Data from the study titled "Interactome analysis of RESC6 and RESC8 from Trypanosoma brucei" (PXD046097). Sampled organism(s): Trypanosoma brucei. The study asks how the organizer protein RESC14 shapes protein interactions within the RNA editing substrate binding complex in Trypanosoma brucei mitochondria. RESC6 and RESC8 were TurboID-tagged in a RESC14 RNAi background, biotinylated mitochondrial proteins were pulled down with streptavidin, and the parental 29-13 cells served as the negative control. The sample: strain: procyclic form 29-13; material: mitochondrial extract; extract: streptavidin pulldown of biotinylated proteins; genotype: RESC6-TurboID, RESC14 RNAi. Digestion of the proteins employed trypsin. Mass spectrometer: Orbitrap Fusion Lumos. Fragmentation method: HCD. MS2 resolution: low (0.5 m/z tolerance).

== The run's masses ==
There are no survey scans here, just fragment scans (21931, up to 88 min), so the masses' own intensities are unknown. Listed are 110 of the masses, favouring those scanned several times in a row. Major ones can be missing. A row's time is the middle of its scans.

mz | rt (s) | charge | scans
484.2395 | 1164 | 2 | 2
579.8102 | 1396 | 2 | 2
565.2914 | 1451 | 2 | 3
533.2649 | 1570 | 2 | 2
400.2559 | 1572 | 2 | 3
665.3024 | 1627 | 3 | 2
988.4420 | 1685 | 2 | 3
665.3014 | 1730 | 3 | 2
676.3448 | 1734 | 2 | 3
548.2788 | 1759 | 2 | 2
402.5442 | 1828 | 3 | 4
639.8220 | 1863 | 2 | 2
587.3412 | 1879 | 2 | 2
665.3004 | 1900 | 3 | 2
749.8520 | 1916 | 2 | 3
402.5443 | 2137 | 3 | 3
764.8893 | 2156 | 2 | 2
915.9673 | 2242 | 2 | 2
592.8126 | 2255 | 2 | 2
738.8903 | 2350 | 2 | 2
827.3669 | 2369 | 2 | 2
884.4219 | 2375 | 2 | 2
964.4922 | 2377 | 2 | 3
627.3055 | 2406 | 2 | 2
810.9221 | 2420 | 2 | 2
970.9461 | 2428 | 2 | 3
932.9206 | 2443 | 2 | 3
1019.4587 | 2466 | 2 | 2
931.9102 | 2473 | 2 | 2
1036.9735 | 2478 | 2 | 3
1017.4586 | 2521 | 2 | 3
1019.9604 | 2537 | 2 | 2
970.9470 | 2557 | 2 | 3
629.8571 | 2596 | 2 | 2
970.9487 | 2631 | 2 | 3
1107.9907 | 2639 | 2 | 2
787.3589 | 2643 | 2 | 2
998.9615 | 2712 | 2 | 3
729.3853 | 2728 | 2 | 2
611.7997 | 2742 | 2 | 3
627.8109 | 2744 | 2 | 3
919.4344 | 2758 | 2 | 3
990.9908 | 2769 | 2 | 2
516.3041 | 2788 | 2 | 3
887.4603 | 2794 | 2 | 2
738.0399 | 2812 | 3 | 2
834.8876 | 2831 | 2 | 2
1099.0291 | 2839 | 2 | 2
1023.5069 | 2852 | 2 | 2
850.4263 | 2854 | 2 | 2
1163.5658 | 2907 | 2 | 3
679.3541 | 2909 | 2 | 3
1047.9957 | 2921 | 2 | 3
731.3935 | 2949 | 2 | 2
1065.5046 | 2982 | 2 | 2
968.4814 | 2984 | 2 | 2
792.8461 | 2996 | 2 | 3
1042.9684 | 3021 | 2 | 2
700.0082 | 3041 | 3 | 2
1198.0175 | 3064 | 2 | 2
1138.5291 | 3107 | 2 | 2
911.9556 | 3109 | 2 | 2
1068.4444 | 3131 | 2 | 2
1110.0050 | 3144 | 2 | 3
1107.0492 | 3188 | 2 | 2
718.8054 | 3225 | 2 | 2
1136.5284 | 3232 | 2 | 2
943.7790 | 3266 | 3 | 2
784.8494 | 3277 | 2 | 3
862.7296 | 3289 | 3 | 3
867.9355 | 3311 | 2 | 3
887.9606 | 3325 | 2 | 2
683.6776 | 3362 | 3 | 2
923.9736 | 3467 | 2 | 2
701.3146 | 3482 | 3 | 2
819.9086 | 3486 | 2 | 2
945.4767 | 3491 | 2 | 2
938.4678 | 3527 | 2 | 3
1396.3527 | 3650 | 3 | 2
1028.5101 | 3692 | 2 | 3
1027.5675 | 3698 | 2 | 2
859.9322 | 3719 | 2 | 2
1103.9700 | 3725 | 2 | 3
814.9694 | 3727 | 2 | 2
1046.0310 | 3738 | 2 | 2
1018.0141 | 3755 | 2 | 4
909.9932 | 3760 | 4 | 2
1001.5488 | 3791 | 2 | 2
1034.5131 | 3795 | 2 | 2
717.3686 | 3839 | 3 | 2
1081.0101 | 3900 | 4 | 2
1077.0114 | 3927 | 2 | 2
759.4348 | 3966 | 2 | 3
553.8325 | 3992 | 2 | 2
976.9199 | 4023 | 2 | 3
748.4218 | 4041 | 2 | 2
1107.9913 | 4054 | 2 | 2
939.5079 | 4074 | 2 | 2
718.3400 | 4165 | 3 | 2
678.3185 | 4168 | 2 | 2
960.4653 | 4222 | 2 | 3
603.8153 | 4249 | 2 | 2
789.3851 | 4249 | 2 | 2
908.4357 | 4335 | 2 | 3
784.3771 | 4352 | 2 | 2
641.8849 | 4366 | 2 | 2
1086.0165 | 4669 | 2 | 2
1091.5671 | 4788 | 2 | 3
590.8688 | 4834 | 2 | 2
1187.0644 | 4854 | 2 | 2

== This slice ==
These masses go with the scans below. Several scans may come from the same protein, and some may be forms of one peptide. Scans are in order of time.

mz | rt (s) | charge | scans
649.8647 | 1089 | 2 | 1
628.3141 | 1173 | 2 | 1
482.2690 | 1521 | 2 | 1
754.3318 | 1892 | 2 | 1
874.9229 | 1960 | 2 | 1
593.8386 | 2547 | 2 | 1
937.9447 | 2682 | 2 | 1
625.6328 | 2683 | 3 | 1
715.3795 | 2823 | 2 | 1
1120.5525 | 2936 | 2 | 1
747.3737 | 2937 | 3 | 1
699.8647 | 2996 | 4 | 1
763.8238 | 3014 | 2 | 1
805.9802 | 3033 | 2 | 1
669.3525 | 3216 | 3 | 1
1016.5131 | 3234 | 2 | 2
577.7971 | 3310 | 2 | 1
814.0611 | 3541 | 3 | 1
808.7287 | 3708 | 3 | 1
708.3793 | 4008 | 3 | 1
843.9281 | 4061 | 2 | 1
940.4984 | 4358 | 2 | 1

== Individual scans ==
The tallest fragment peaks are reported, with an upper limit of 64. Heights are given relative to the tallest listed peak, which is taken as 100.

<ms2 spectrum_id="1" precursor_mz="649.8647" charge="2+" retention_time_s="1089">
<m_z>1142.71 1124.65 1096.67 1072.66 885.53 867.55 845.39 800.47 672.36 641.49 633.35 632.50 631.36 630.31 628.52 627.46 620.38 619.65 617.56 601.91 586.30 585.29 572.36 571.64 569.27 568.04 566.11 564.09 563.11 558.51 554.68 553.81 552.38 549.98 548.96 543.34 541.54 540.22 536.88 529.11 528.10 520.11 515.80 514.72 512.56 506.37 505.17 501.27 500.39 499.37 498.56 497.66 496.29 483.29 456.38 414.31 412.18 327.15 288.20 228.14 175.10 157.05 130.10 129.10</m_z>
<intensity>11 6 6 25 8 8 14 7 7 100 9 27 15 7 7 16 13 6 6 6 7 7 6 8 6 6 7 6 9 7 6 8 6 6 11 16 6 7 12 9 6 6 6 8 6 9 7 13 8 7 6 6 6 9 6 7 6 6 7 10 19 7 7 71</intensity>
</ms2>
Possible peptides:
1. RKEEEKPNIR	99%
Assignments: 175.10 is y1 +R; 288.20 is y2 +I; 499.37 is y4 +PN; 627.46 is y5 +K; 885.53 is y7 +EE; 1142.71 is y9 +KE; 414.31 is b3 +RKE; 543.34 is b4 +E; 672.36 is b5 +E; 800.47 is b6 +K; 506.37 is b8^2+ +PN; 867.55 is y7-H2O; 129.10 is a1; 1096.67 is a9; 563.11 is b9^2+ or y9-H2O^2+; 628.52 is y5 M+1

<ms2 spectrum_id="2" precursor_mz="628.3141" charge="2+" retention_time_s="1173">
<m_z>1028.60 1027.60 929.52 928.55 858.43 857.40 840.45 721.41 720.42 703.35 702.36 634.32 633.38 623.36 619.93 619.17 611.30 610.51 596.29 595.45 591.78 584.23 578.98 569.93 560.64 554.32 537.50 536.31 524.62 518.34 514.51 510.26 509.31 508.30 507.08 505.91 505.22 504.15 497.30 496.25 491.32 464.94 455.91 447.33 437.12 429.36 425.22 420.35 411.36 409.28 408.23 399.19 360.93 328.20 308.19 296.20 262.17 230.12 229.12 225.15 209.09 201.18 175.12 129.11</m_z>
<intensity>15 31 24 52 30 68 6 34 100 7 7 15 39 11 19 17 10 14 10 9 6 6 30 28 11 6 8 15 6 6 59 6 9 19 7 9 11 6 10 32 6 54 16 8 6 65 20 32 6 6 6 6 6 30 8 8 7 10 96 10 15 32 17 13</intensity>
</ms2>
Possible peptides:
1. VEVAHSHAYSR	99%
Assignments: 175.12 is y1 +R; 262.17 is y2 +S; 425.22 is y3 +Y; 496.25 is y4 +A; 633.38 is y5 +H; 720.42 is y6 +S; 360.93 is y6^2+; 857.40 is y7 +H; 429.36 is y7^2+; 928.55 is y8 +A; 464.94 is y8^2+; 1027.60 is y9 +V; 514.51 is y9^2+; 578.98 is y10^2+ +E; 229.12 is b2 +VE; 328.20 is b3 +V; 399.19 is b4 +A; 536.31 is b5 +H; 623.36 is b6 +S; 408.23 is y3-NH3; 308.19 is y5-H2O^2+; 702.36 is y6-H2O; 703.35 is y6-NH3; 840.45 is y7-NH3; 455.91 is y8-H2O^2+; 505.22 is y9-H2O^2+; 569.93 is y10-H2O^2+; 518.34 is b5-H2O; 201.18 is a2; 508.30 is a5; 619.17 is p-H2O^2+; 497.30 is y4 M+1; 634.32 is y5 M+1; 721.41 is y6 M+1; 858.43 is y7 M+1; 929.52 is y8 M+1; 1028.60 is y9 M+1

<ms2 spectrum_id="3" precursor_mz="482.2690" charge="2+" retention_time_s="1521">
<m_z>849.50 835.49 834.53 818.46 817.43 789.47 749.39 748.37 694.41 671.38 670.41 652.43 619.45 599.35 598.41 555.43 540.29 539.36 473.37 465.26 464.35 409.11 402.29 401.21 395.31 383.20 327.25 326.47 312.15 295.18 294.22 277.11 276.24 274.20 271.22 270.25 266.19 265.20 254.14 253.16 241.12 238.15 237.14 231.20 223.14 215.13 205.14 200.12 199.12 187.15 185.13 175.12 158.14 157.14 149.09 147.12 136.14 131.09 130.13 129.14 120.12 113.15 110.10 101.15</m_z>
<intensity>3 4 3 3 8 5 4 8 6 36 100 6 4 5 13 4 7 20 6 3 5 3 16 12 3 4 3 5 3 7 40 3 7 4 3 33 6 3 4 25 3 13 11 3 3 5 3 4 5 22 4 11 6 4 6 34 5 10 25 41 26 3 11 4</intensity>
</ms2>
Possible peptides:
1. LRPTSDFK	98%
Assignments: 147.12 is y1 +K; 294.22 is y2 +F; 694.41 is y6; 270.25 is b2 +LR; 555.43 is b5 +PTS; 670.41 is b6 +D; 817.43 is b7 +F; 129.14 is y1-H2O; 276.24 is y2-H2O; 253.16 is b2-NH3; 652.43 is b6-H2O; 789.47 is a7; 120.12 is imm. F; 671.38 is b6 M+1; 818.46 is b7 M+1

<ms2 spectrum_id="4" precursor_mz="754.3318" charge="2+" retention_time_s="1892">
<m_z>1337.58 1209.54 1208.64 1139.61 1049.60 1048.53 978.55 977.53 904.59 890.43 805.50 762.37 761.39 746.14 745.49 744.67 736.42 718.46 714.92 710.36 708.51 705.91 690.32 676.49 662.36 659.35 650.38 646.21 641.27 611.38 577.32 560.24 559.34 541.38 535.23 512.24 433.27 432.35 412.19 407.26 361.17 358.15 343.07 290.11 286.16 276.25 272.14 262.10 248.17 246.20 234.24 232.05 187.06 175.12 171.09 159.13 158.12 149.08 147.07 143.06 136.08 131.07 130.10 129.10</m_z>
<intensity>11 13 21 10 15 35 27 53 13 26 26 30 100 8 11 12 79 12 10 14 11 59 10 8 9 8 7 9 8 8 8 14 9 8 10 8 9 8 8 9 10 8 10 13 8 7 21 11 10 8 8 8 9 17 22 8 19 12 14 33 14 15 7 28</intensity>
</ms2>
Possible peptides:
1. GIEC(+57.02)ASEPEC(+57.02)ISR	99%
Assignments: 175.12 is y1 +R; 262.10 is y2 +S; 535.23 is y4 +C(+57.02)I; 761.39 is y6 +PE; 890.43 is y7 +E; 977.53 is y8 +S; 1048.53 is y9 +A; 1208.64 is y10 +C(+57.02); 1337.58 is y11 +E; 171.09 is b2 +GI; 158.12 is y1-NH3; 358.15 is y3-NH3; 143.06 is a2; 272.14 is a3; 762.37 is y6 M+1; 978.55 is y8 M+1; 1049.60 is y9 M+1; 1209.54 is y10 M+1

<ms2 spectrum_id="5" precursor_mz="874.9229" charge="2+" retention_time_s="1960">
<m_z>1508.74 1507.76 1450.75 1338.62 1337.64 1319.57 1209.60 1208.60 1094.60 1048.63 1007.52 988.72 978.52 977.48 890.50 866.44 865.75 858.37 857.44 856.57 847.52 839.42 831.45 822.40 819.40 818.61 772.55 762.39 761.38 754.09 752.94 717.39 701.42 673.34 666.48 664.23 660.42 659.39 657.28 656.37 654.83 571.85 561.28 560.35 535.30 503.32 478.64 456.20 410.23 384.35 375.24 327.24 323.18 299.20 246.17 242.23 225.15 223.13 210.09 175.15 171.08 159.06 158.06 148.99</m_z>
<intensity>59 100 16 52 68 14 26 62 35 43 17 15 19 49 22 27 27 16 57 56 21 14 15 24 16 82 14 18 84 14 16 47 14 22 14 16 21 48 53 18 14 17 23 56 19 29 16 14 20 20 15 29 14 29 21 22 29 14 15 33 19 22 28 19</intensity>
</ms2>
Compared with scan 4, this peptide measures about 241.18 Da heavier. Shared peaks include that scan's y1, y4, y6, y7, y8, y9, y10 and y11.
Possible peptides:
1. IKGIEC(+57.02)ASEPEC(+57.02)ISR	99%
Assignments: 175.15 is y1 +R; 375.24 is y3 +IS; 535.30 is y4 +C(+57.02); 664.23 is y5 +E; 761.38 is y6 +P; 890.50 is y7 +E; 977.48 is y8 +S; 1048.63 is y9 +A; 1208.60 is y10 +C(+57.02); 1337.64 is y11 +E; 1450.75 is y12 +I; 1507.76 is y13 +G; 818.61 is y14^2+ +K; 242.23 is b2 +IK; 299.20 is b3 +G; 701.42 is b6 +IEC(+57.02); 772.55 is b7 +A; 158.06 is y1-NH3; 1319.57 is y11-H2O; 225.15 is b2-NH3; 384.35 is a4; 673.34 is a6; 762.39 is y6 M+1; 978.52 is y8 M+1; 1209.60 is y10 M+1; 1338.62 is y11 M+1; 1508.74 is y13 M+1

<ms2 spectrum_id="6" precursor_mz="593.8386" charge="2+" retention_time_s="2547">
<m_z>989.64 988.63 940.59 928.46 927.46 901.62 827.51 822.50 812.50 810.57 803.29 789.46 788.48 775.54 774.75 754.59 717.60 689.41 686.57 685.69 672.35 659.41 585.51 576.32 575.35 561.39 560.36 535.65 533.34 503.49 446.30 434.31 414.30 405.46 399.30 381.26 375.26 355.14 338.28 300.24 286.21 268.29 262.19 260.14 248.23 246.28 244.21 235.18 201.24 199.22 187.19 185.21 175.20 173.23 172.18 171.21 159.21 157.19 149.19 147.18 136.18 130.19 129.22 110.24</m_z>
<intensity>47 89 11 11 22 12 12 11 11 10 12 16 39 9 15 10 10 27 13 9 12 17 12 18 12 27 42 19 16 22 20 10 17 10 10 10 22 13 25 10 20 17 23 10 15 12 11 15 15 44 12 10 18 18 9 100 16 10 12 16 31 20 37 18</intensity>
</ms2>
Possible peptides:
1. VVSLVQDAVEK	99%
Assignments: 147.18 is y1 +K; 375.26 is y3 +VE; 446.30 is y4 +A; 561.39 is y5 +D; 689.41 is y6 +Q; 788.48 is y7 +V; 901.62 is y8 +L; 988.63 is y9 +S; 199.22 is b2 +VV; 286.21 is b3 +S; 399.30 is b4 +L; 812.50 is b8; 129.22 is y1-H2O; 672.35 is y6-NH3; 268.29 is b3-H2O; 381.26 is b4-H2O; 171.21 is a2; 789.46 is y7 M+1; 989.64 is y9 M+1

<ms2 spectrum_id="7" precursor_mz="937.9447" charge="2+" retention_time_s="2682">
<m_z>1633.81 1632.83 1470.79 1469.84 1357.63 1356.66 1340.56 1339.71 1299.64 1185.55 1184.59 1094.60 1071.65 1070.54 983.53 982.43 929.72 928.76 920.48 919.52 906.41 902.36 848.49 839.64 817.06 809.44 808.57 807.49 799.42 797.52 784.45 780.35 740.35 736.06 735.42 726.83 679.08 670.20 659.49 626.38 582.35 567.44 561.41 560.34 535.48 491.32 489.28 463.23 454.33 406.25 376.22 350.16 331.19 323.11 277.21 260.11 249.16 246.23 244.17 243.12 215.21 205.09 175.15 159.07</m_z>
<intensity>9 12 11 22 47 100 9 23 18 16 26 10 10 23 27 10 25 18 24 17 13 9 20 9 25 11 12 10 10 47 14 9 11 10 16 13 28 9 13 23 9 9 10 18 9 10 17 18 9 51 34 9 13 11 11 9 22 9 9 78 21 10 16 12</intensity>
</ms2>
Possible peptides:
1. LEYIGDNSWGNHLSNR	99%
Assignments: 175.15 is y1 +R; 376.22 is y3 +SN; 489.28 is y4 +L; 626.38 is y5 +H; 740.35 is y6 +N; 797.52 is y7 +G; 983.53 is y8 +W; 1070.54 is y9 +S; 1184.59 is y10 +N; 1299.64 is y11 +D; 1356.66 is y12 +G; 679.08 is y12^2+; 1469.84 is y13 +I; 735.42 is y13^2+; 1632.83 is y14 +Y; 817.06 is y14^2+; 243.12 is b2 +LE; 406.25 is b3 +Y; 780.35 is y7-NH3; 215.21 is a2; 491.32 is a4; 159.07 is imm. W; 1071.65 is y9 M+1; 1185.55 is y10 M+1; 1357.63 is y12 M+1; 1470.79 is y13 M+1; 1633.81 is y14 M+1

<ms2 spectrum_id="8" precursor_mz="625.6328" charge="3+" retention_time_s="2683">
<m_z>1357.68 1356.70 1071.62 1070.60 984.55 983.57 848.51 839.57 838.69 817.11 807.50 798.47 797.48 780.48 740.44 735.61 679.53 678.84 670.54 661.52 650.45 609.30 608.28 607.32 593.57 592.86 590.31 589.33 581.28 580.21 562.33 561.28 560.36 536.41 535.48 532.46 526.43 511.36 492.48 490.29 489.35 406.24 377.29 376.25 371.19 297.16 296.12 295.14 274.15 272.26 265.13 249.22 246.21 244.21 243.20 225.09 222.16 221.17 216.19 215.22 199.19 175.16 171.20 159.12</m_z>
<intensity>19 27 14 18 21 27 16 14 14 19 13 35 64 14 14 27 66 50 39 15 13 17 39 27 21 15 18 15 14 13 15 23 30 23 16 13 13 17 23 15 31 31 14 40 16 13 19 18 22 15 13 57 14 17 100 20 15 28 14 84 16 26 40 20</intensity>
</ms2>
Same neutral mass as scan 7, at another charge and at about the same time. Recurring here: that scan's y6, y7, y8, y9, y12, y12^2+, y13^2+ and y14^2+.
Possible peptides:
1. LEYIGDNSWGNHLSNR	99%
Assignments: 175.16 is y1 +R; 376.25 is y3 +SN; 489.35 is y4 +L; 740.44 is y6 +NH; 797.48 is y7 +G; 983.57 is y8 +W; 492.48 is y8^2+; 1070.60 is y9 +S; 592.86 is y10^2+ +N; 650.45 is y11^2+ +D; 1356.70 is y12 +G; 678.84 is y12^2+; 735.61 is y13^2+ +I; 817.11 is y14^2+ +Y; 243.20 is b2 +LE; 406.24 is b3 +Y; 780.48 is y7-NH3; 225.09 is b2-H2O; 215.22 is a2; 159.12 is imm. W; 377.29 is y3 M+1; 798.47 is y7 M+1; 984.55 is y8 M+1; 1071.62 is y9 M+1; 1357.68 is y12 M+1

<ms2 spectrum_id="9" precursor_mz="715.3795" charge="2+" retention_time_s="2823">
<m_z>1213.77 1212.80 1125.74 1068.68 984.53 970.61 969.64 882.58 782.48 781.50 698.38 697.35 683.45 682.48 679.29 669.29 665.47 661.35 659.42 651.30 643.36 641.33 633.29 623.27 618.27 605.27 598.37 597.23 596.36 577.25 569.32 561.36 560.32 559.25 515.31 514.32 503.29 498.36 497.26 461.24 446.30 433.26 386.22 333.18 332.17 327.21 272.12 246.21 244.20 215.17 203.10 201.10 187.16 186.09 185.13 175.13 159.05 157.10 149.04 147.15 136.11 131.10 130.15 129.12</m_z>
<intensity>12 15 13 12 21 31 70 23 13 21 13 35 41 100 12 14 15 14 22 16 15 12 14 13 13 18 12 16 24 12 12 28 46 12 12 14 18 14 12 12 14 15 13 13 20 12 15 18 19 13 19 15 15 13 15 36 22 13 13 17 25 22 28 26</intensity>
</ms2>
Possible peptides:
1. GC(+57.02)SGVSTVPSPLLR	99%
Assignments: 175.13 is y1 +R; 498.36 is y4 +PLL; 682.48 is y6 +PS; 781.50 is y7 +V; 882.58 is y8 +T; 969.64 is y9 +S; 1068.68 is y10 +V; 1125.74 is y11 +G; 1212.80 is y12 +S; 461.24 is b5; 157.10 is y1-H2O; 665.47 is y6-NH3; 433.26 is a5; 683.45 is y6 M+1; 782.48 is y7 M+1; 970.61 is y9 M+1; 1213.77 is y12 M+1

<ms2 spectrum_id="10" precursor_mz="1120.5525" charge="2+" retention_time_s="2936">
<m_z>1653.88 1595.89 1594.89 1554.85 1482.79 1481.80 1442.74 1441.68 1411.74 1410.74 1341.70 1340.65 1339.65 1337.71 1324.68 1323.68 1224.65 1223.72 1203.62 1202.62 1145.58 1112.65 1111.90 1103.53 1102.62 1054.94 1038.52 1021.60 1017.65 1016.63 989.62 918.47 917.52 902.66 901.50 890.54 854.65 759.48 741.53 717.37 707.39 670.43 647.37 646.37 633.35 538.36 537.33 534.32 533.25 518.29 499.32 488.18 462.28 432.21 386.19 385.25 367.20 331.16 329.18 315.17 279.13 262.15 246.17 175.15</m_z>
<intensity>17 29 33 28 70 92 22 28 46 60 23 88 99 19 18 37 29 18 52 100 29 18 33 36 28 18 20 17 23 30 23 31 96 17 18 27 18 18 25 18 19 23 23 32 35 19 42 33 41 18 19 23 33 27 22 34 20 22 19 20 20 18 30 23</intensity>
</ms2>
Possible peptides:
1. FDAQALIAAHGEVPTSAEGEAR	99%
Assignments: 175.15 is y1 +R; 246.17 is y2 +A; 432.21 is y4 +GE; 917.52 is y9; 1016.63 is y10 +V; 1145.58 is y11 +E; 1202.62 is y12 +G; 1339.65 is y13 +H; 670.43 is y13^2+; 1410.74 is y14 +A; 1481.80 is y15 +A; 1594.89 is y16 +I; 854.65 is y17^2+ +L; 462.28 is b4; 533.25 is b5 +A; 646.37 is b6 +L; 759.48 is b7 +I; 901.50 is b9 +AA; 1038.52 is b10 +H; 1224.65 is b12 +GE; 1323.68 is b13 +V; 1021.60 is b10-NH3; 741.53 is b7-H2O or y15^2+; 1111.90 is p-H2O^2+; 918.47 is y9 M+1; 1017.65 is y10 M+1; 1203.62 is y12 M+1; 1324.68 is b13 M+1; 1340.65 is y13 M+1; 1411.74 is y14 M+1; 1482.79 is y15 M+1; 1595.89 is y16 M+1

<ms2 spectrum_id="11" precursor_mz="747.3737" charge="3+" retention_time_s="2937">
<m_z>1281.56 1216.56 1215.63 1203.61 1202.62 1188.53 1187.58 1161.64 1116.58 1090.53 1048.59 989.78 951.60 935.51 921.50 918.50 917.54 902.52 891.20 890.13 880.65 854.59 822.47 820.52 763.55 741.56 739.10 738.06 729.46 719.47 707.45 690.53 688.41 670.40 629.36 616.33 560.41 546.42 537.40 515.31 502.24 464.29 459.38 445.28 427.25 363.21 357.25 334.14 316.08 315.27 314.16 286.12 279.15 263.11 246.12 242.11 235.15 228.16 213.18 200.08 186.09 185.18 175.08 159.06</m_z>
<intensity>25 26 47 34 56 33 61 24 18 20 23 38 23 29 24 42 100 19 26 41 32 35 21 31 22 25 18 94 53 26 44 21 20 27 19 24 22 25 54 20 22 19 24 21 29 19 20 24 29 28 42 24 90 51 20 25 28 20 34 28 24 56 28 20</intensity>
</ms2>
The same neutral mass as scan 10, at another charge and at about the same time. The peaks in common include that scan's y1, y2, y9, y12, y13^2+ and y17^2+.
Possible peptides:
1. FDAQALIAAHGEVPTSAEGEAR	99%
Assignments: 175.08 is y1 +R; 246.12 is y2 +A; 719.47 is y7; 820.52 is y8 +T; 917.54 is y9 +P; 459.38 is y9^2+; 1202.62 is y12 +GEV; 670.40 is y13^2+ +H; 854.59 is y17^2+; 890.13 is y18^2+ +A; 989.78 is y20^2+ +AQ; 263.11 is b2 +FD; 334.14 is b3 +A; 228.16 is y2-H2O; 357.25 is y3-H2O; 445.28 is b4-NH3; 515.31 is b5-H2O; 629.36 is b6-NH3; 235.15 is a2; 918.50 is y9 M+1; 1203.61 is y12 M+1

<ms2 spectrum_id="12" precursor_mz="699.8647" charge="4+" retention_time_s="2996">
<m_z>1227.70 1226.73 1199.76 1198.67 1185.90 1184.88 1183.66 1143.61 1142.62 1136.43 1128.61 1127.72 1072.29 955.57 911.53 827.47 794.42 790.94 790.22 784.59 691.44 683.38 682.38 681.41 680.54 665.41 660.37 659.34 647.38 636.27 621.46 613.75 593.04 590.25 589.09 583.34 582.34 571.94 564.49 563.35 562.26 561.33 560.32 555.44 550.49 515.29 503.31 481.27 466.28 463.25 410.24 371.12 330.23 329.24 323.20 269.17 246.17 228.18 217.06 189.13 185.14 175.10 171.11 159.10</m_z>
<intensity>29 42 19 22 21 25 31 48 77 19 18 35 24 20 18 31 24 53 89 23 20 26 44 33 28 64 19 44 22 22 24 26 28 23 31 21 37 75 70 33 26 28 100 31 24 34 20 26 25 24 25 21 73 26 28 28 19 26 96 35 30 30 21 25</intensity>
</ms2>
Possible peptides:
1. SEIVPQSIRPPTSYVPNHETFLER	99%
Assignments: 175.10 is y1 +R; 564.49 is y4 +FLE; 665.41 is y5 +T; 794.42 is y6 +E; 466.28 is y7^2+ +H; 1142.62 is y9 +PN; 571.94 is y9^2+; 621.46 is y10^2+ +V; 1072.29 is y18^2+; 1136.43 is y19^2+ +Q; 790.22 is y20^3+ +P; 217.06 is b2 +SE; 330.23 is b3 +I; 647.38 is y5-H2O; 189.13 is a2; 1143.61 is y9 M+1

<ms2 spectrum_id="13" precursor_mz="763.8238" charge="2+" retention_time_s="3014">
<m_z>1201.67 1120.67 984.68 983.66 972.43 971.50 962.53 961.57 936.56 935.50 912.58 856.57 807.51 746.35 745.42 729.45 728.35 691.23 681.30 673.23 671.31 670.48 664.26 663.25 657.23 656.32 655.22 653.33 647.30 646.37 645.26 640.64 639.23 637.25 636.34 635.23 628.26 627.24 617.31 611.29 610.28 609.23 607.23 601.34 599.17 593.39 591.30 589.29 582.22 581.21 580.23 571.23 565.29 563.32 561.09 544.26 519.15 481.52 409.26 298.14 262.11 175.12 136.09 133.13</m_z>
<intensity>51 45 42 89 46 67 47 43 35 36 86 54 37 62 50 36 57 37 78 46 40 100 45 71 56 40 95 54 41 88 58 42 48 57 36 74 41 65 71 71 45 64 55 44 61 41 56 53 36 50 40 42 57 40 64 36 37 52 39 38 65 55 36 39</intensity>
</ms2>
Possible peptides:
1. FNYMDQYNEFR	90%
Assignments: 175.12 is y1 +R; 565.29 is y4 +NEF; 728.35 is y5 +Y; 971.50 is y7 +DQ; 262.11 is b2 +FN; 136.09 is imm. Y; 972.43 is y7 M+1

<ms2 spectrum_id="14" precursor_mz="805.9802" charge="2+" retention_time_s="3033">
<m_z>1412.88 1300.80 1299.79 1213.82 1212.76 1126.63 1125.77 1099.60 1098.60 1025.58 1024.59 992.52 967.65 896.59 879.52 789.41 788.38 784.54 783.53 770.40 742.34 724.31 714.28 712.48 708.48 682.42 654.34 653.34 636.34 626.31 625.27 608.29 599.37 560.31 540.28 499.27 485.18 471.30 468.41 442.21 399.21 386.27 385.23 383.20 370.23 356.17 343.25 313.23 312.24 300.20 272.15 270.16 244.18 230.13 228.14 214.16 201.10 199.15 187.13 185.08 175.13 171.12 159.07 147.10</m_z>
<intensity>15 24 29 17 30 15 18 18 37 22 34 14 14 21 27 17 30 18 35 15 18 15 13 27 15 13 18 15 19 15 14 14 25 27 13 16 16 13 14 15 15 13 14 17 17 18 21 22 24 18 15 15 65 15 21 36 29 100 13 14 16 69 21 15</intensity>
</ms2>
Possible peptides:
1. VVLSSTGALALQQVPK	99%
Assignments: 147.10 is y1 +K; 244.18 is y2 +P; 343.25 is y3 +V; 471.30 is y4 +Q; 599.37 is y5 +Q; 712.48 is y6 +L; 783.53 is y7 +A; 896.59 is y8 +L; 967.65 is y9 +A; 1024.59 is y10 +G; 1125.77 is y11 +T; 1212.76 is y12 +S; 1299.79 is y13 +S; 1412.88 is y14 +L; 199.15 is b2 +VV; 312.24 is b3 +L; 399.21 is b4 +S; 879.52 is y8-NH3; 626.31 is b7-H2O; 171.12 is a2; 784.54 is y7 M+1; 1025.58 is y10 M+1; 1126.63 is y11 M+1; 1213.82 is y12 M+1; 1300.80 is y13 M+1

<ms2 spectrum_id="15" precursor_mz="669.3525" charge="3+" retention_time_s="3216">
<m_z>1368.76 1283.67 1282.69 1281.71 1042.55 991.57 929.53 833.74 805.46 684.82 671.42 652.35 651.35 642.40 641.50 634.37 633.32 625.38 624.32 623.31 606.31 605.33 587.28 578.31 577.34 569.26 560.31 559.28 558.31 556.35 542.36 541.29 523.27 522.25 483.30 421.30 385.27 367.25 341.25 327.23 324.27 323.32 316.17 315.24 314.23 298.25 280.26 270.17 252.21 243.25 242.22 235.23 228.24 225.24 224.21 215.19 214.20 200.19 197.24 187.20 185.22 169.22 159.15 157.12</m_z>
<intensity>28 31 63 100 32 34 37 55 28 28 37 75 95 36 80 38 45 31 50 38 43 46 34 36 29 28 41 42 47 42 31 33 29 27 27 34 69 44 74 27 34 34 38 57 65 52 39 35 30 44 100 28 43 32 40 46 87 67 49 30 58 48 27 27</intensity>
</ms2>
Possible peptides:
1. QLVPSLSPAALEELHNC(+57.02)K	99%
Assignments: 421.30 is y3 +NC(+57.02)K; 558.31 is y4 +H; 671.42 is y5 +L; 929.53 is y7 +EE; 1042.55 is y8 +L; 1281.71 is y11 +PAA; 641.50 is y11^2+; 1368.76 is y12 +S; 684.82 is y12^2+; 833.74 is y15^2+ +PSL; 556.35 is y15^3+; 242.22 is b2 +QL; 341.25 is b3 +V; 805.46 is b8-NH3; 214.20 is a2; 1282.69 is y11 M+1

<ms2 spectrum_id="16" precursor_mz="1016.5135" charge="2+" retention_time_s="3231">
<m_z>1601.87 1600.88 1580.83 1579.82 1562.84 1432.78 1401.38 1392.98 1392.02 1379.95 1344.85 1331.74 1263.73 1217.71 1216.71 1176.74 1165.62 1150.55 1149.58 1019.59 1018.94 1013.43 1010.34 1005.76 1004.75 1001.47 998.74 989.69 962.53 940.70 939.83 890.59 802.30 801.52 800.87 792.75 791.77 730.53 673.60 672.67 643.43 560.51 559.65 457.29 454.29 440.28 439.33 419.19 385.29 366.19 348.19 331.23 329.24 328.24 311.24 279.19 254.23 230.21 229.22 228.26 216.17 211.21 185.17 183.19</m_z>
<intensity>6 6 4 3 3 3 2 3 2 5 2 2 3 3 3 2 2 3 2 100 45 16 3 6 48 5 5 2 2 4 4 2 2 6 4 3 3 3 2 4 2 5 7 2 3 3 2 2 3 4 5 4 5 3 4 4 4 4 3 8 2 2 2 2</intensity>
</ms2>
Possible peptides: no peptide assigned

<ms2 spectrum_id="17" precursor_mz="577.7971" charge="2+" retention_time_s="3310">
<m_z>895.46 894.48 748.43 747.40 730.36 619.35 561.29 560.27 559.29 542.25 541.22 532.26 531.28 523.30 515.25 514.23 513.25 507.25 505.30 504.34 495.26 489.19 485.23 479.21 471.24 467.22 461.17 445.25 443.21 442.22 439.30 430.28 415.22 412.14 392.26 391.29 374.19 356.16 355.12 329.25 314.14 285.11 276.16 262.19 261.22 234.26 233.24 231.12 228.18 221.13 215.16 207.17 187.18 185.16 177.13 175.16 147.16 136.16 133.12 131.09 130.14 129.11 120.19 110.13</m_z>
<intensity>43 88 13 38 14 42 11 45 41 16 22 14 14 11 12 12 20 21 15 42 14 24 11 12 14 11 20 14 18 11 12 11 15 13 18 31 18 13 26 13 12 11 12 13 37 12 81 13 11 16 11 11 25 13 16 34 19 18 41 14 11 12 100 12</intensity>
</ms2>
Possible peptides:
1. FLFQDLSER	95%
Assignments: 175.16 is y1 +R; 391.29 is y3 +SE; 504.34 is y4 +L; 619.35 is y5 +D; 747.40 is y6 +Q; 894.48 is y7 +F; 261.22 is b2 +FL; 730.36 is y6-NH3; 233.24 is a2; 374.19 is y3-NH3 or y6^2+; 505.30 is y4 M+1; 748.43 is y6 M+1; 895.46 is y7 M+1

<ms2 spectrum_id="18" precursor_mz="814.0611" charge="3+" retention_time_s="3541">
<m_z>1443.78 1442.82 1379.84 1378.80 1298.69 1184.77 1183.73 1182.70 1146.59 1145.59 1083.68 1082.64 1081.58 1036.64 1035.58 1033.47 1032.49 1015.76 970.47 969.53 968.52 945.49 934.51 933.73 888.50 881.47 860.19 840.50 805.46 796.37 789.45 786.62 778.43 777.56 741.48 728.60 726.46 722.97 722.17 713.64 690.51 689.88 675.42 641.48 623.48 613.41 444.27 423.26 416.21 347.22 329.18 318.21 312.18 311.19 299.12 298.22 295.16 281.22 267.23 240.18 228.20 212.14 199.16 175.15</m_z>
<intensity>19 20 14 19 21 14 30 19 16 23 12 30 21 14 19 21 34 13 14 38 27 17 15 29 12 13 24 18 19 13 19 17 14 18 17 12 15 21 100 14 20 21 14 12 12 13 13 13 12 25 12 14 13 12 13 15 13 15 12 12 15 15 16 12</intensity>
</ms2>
Possible peptides:
1. LSGPGYFFEPTVLSGVNHDTM(+15.99)R	99%
Assignments: 175.15 is y1 +R; 423.26 is y3 +TM(+15.99); 212.14 is y3^2+; 675.42 is y5 +HD; 789.45 is y6 +N; 888.50 is y7 +V; 945.49 is y8 +G; 1032.49 is y9 +S; 1145.59 is y10 +L; 1442.82 is y13 +PTV; 722.17 is y13^2+; 786.62 is y14^2+ +E; 860.19 is y15^2+ +F; 933.73 is y16^2+ +F; 728.60 is y19^3+ +PGY; 240.18 is b3-H2O; 1033.47 is y9 M+1; 1146.59 is y10 M+1; 1443.78 is y13 M+1

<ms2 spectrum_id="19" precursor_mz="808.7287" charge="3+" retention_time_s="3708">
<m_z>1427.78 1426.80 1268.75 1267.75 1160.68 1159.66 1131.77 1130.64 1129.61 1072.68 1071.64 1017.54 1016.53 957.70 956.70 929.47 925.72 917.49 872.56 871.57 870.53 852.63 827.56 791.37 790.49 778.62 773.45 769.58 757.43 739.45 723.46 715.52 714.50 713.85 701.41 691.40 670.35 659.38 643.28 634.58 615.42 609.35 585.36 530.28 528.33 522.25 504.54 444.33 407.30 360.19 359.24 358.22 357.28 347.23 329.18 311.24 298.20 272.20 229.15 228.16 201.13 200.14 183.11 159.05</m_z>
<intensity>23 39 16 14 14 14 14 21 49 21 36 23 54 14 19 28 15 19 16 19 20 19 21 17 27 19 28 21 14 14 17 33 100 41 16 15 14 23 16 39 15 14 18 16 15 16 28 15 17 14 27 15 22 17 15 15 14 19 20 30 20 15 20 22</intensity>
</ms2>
Relative to scan 18, this peptide measures about 16.00 Da lighter. Shifted by that mass: that scan's y3 to 407.30, y5 to 659.38, y6 to 773.45, y8 to 929.47, y9 to 1016.53.
Possible peptides:
1. LSGPGYFFEPTVLSGVNHDTMR	99%
Assignments: 407.30 is y3 +TMR; 522.25 is y4 +D; 659.38 is y5 +H; 773.45 is y6 +N; 929.47 is y8 +GV; 1016.53 is y9 +S; 1129.61 is y10 +L; 1426.80 is y13 +PTV; 713.85 is y13^2+; 778.62 is y14^2+ +E; 925.72 is y16^2+ +FF; 201.13 is b2 +LS; 769.58 is y14-H2O^2+; 183.11 is b2-H2O; 739.45 is b14-H2O^2+; 1017.54 is y9 M+1; 1130.64 is y10 M+1; 1427.78 is y13 M+1

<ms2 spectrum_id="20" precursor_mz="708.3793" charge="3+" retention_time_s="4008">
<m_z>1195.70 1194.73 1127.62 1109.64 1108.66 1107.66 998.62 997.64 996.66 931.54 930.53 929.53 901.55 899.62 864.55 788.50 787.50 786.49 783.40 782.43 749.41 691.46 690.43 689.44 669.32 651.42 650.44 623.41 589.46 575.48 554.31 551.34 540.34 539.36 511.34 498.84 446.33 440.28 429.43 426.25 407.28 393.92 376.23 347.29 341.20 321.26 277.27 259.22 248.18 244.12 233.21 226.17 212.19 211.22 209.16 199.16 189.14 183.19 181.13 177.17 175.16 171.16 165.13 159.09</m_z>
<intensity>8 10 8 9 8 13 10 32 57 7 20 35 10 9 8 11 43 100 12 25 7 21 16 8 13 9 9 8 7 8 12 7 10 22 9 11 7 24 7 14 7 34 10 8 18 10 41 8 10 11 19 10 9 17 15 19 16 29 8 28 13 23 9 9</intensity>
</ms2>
Possible peptides:
1. DKYFDLFPTPLPNEVVTK	99%
Assignments: 248.18 is y2 +TK; 347.29 is y3 +V; 446.33 is y4 +V; 575.48 is y5 +E; 689.44 is y6 +N; 786.49 is y7 +P; 393.92 is y7^2+; 899.62 is y8 +L; 996.66 is y9 +P; 498.84 is y9^2+; 1194.73 is y11 +PT; 244.12 is b2 +DK; 407.28 is b3 +Y; 554.31 is b4 +F; 669.32 is b5 +D; 782.43 is b6 +L; 929.53 is b7 +F; 1127.62 is b9 +PT; 429.43 is y4-NH3; 226.17 is b2-H2O; 651.42 is b5-H2O; 783.40 is b6 M+1; 787.50 is y7 M+1; 930.53 is b7 M+1; 997.64 is y9 M+1; 1195.70 is y11 M+1

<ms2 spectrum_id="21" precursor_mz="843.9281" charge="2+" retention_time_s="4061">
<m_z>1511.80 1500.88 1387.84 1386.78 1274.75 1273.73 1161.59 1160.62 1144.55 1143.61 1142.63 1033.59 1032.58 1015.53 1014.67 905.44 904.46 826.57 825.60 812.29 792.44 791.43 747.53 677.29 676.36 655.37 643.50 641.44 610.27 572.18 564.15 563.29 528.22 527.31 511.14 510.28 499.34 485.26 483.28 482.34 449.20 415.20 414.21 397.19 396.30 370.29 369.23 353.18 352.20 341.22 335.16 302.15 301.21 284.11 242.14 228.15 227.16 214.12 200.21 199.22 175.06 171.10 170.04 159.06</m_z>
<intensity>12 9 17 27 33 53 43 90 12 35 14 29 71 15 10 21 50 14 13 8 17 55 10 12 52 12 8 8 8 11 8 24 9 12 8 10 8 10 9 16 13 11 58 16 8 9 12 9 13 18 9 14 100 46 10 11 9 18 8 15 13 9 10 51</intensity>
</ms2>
Possible peptides:
1. WNLLQQLDLNNC(+57.02)R	99%
Assignments: 175.06 is y1 +R; 335.16 is y2 +C(+57.02); 449.20 is y3 +N; 563.29 is y4 +N; 676.36 is y5 +L; 791.43 is y6 +D; 904.46 is y7 +L; 1032.58 is y8 +Q; 1160.62 is y9 +Q; 1273.73 is y10 +L; 1386.78 is y11 +L; 1500.88 is y12 +N; 301.21 is b2 +WN; 414.21 is b3 +L; 527.31 is b4 +L; 655.37 is b5 +Q; 1015.53 is y8-NH3; 1142.63 is y9-H2O; 1143.61 is y9-NH3; 284.11 is b2-NH3; 396.30 is b3-H2O; 397.19 is b3-NH3; 510.28 is b4-NH3; 499.34 is a4; 415.20 is b3 M+1; 564.15 is y4 M+1; 677.29 is y5 M+1; 792.44 is y6 M+1; 905.44 is y7 M+1; 1033.59 is y8 M+1; 1144.55 is y9-NH3 M+1; 1161.59 is y9 M+1; 1274.75 is y10 M+1; 1387.84 is y11 M+1

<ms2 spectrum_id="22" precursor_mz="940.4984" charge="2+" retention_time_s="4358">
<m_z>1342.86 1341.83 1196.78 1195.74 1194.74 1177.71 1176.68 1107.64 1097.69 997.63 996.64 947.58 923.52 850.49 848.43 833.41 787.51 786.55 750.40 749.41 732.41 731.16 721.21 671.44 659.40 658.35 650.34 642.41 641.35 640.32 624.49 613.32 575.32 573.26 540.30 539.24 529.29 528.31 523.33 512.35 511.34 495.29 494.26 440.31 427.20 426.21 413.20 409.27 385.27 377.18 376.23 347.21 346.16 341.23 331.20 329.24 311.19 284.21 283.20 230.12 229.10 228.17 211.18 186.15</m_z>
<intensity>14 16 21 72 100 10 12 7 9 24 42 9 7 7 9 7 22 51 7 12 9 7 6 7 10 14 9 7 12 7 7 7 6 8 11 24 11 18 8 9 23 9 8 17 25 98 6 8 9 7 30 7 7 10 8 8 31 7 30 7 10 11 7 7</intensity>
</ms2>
Compared with scan 20, the neutral mass is about 243.13 Da lighter. Recurring here: that scan's y3, y5, y7, y9 and y11. Moved by the same mass: that scan's b4 to 311.19 (b2 here), b5 to 426.21 (b3 here), b6 to 539.24 (b4 here).
Possible peptides:
1. YFDLFPTPLPNEVVTK	99%
Assignments: 347.21 is y3 +VTK; 575.32 is y5 +EV; 786.55 is y7 +PN; 996.64 is y9 +PL; 1097.69 is y10 +T; 1194.74 is y11 +P; 1341.83 is y12 +F; 311.19 is b2 +YF; 426.21 is b3 +D; 539.24 is b4 +L; 329.24 is y3-H2O; 1176.68 is y11-H2O; 409.27 is b3-NH3; 283.20 is a2; 511.34 is a4; 658.35 is a5; 427.20 is b3 M+1; 540.30 is b4 M+1; 787.51 is y7 M+1; 997.63 is y9 M+1; 1195.74 is y11 M+1; 1342.86 is y12 M+1

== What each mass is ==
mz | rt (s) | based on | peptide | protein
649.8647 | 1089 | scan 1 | RKEEEKPNIR | Tb08.26A17.630
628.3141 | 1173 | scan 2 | VEVAHSHAYSR | KREPB1
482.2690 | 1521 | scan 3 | LRPTSDFK | Small ribosomal subunit protein mS41 (Q389L3)
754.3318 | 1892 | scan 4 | GIEC(+57.02)ASEPEC(+57.02)ISR | KREPB1
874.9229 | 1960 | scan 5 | IKGIEC(+57.02)ASEPEC(+57.02)ISR | KREPB1
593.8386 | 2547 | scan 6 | VVSLVQDAVEK | Aldehyde dehydrogenase, putative (Q38AY7)
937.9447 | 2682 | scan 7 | LEYIGDNSWGNHLSNR | KREPB1
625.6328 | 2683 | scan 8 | LEYIGDNSWGNHLSNR | KREPB1
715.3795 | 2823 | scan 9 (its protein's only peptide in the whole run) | GC(+57.02)SGVSTVPSPLLR | 3-hydroxyacyl-CoA dehydrogenase C-terminal domain-containing protein (Q38AB1) (rests on one peptide)
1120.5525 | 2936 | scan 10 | FDAQALIAAHGEVPTSAEGEAR | Small ribosomal subunit protein eS1 (Q38BK6)
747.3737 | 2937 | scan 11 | FDAQALIAAHGEVPTSAEGEAR | Small ribosomal subunit protein eS1 (Q38BK6)
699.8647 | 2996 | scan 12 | SEIVPQSIRPPTSYVPNHETFLER | Small ribosomal subunit protein mS41 (Q389L3)
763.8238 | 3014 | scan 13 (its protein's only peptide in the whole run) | FNYMDQYNEFR | superoxide dismutase (Q381K4) (rests on one peptide)
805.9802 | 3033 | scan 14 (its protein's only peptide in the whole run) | VVLSSTGALALQQVPK | Dihydrolipoyl dehydrogenase (Q04933) (rests on one peptide)
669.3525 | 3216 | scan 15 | QLVPSLSPAALEELHNC(+57.02)K | KREPB1
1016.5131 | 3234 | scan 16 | unknown | -
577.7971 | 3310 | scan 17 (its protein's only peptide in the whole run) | FLFQDLSER | Mitochondrial carrier protein, putative (Q387U3) (rests on one peptide)
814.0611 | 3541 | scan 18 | LSGPGYFFEPTVLSGVNHDTM(+15.99)R | Aldehyde dehydrogenase, putative (Q38AY7)
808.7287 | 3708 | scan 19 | LSGPGYFFEPTVLSGVNHDTMR | Aldehyde dehydrogenase, putative (Q38AY7)
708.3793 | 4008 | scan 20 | DKYFDLFPTPLPNEVVTK | KREPB1
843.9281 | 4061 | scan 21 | WNLLQQLDLNNC(+57.02)R | -
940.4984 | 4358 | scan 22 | YFDLFPTPLPNEVVTK | KREPB1

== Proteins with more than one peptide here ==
- Scans 2, 4, 5, 7, 8, 15, 20 and 22: 7 peptides of RNA-editing complex protein nuclease, putative KREPB1 (KREPB1, Q4GZ50). These scans cover residues 47-57, 273-288, 543-560, 593-610 and 713-727 of its 817 residues.
- Scans 3 and 12: 2 peptides of Small ribosomal subunit protein mS41 (Tb10.26.0750, Q389L3). These scans cover residues 39-62 and 68-75 of its 187 residues.
- Scans 6, 18 and 19: 2 peptides of Aldehyde dehydrogenase, putative (Tb10.70.0630, Q38AY7). These scans cover residues 419-429 and 440-461 of its 563 residues.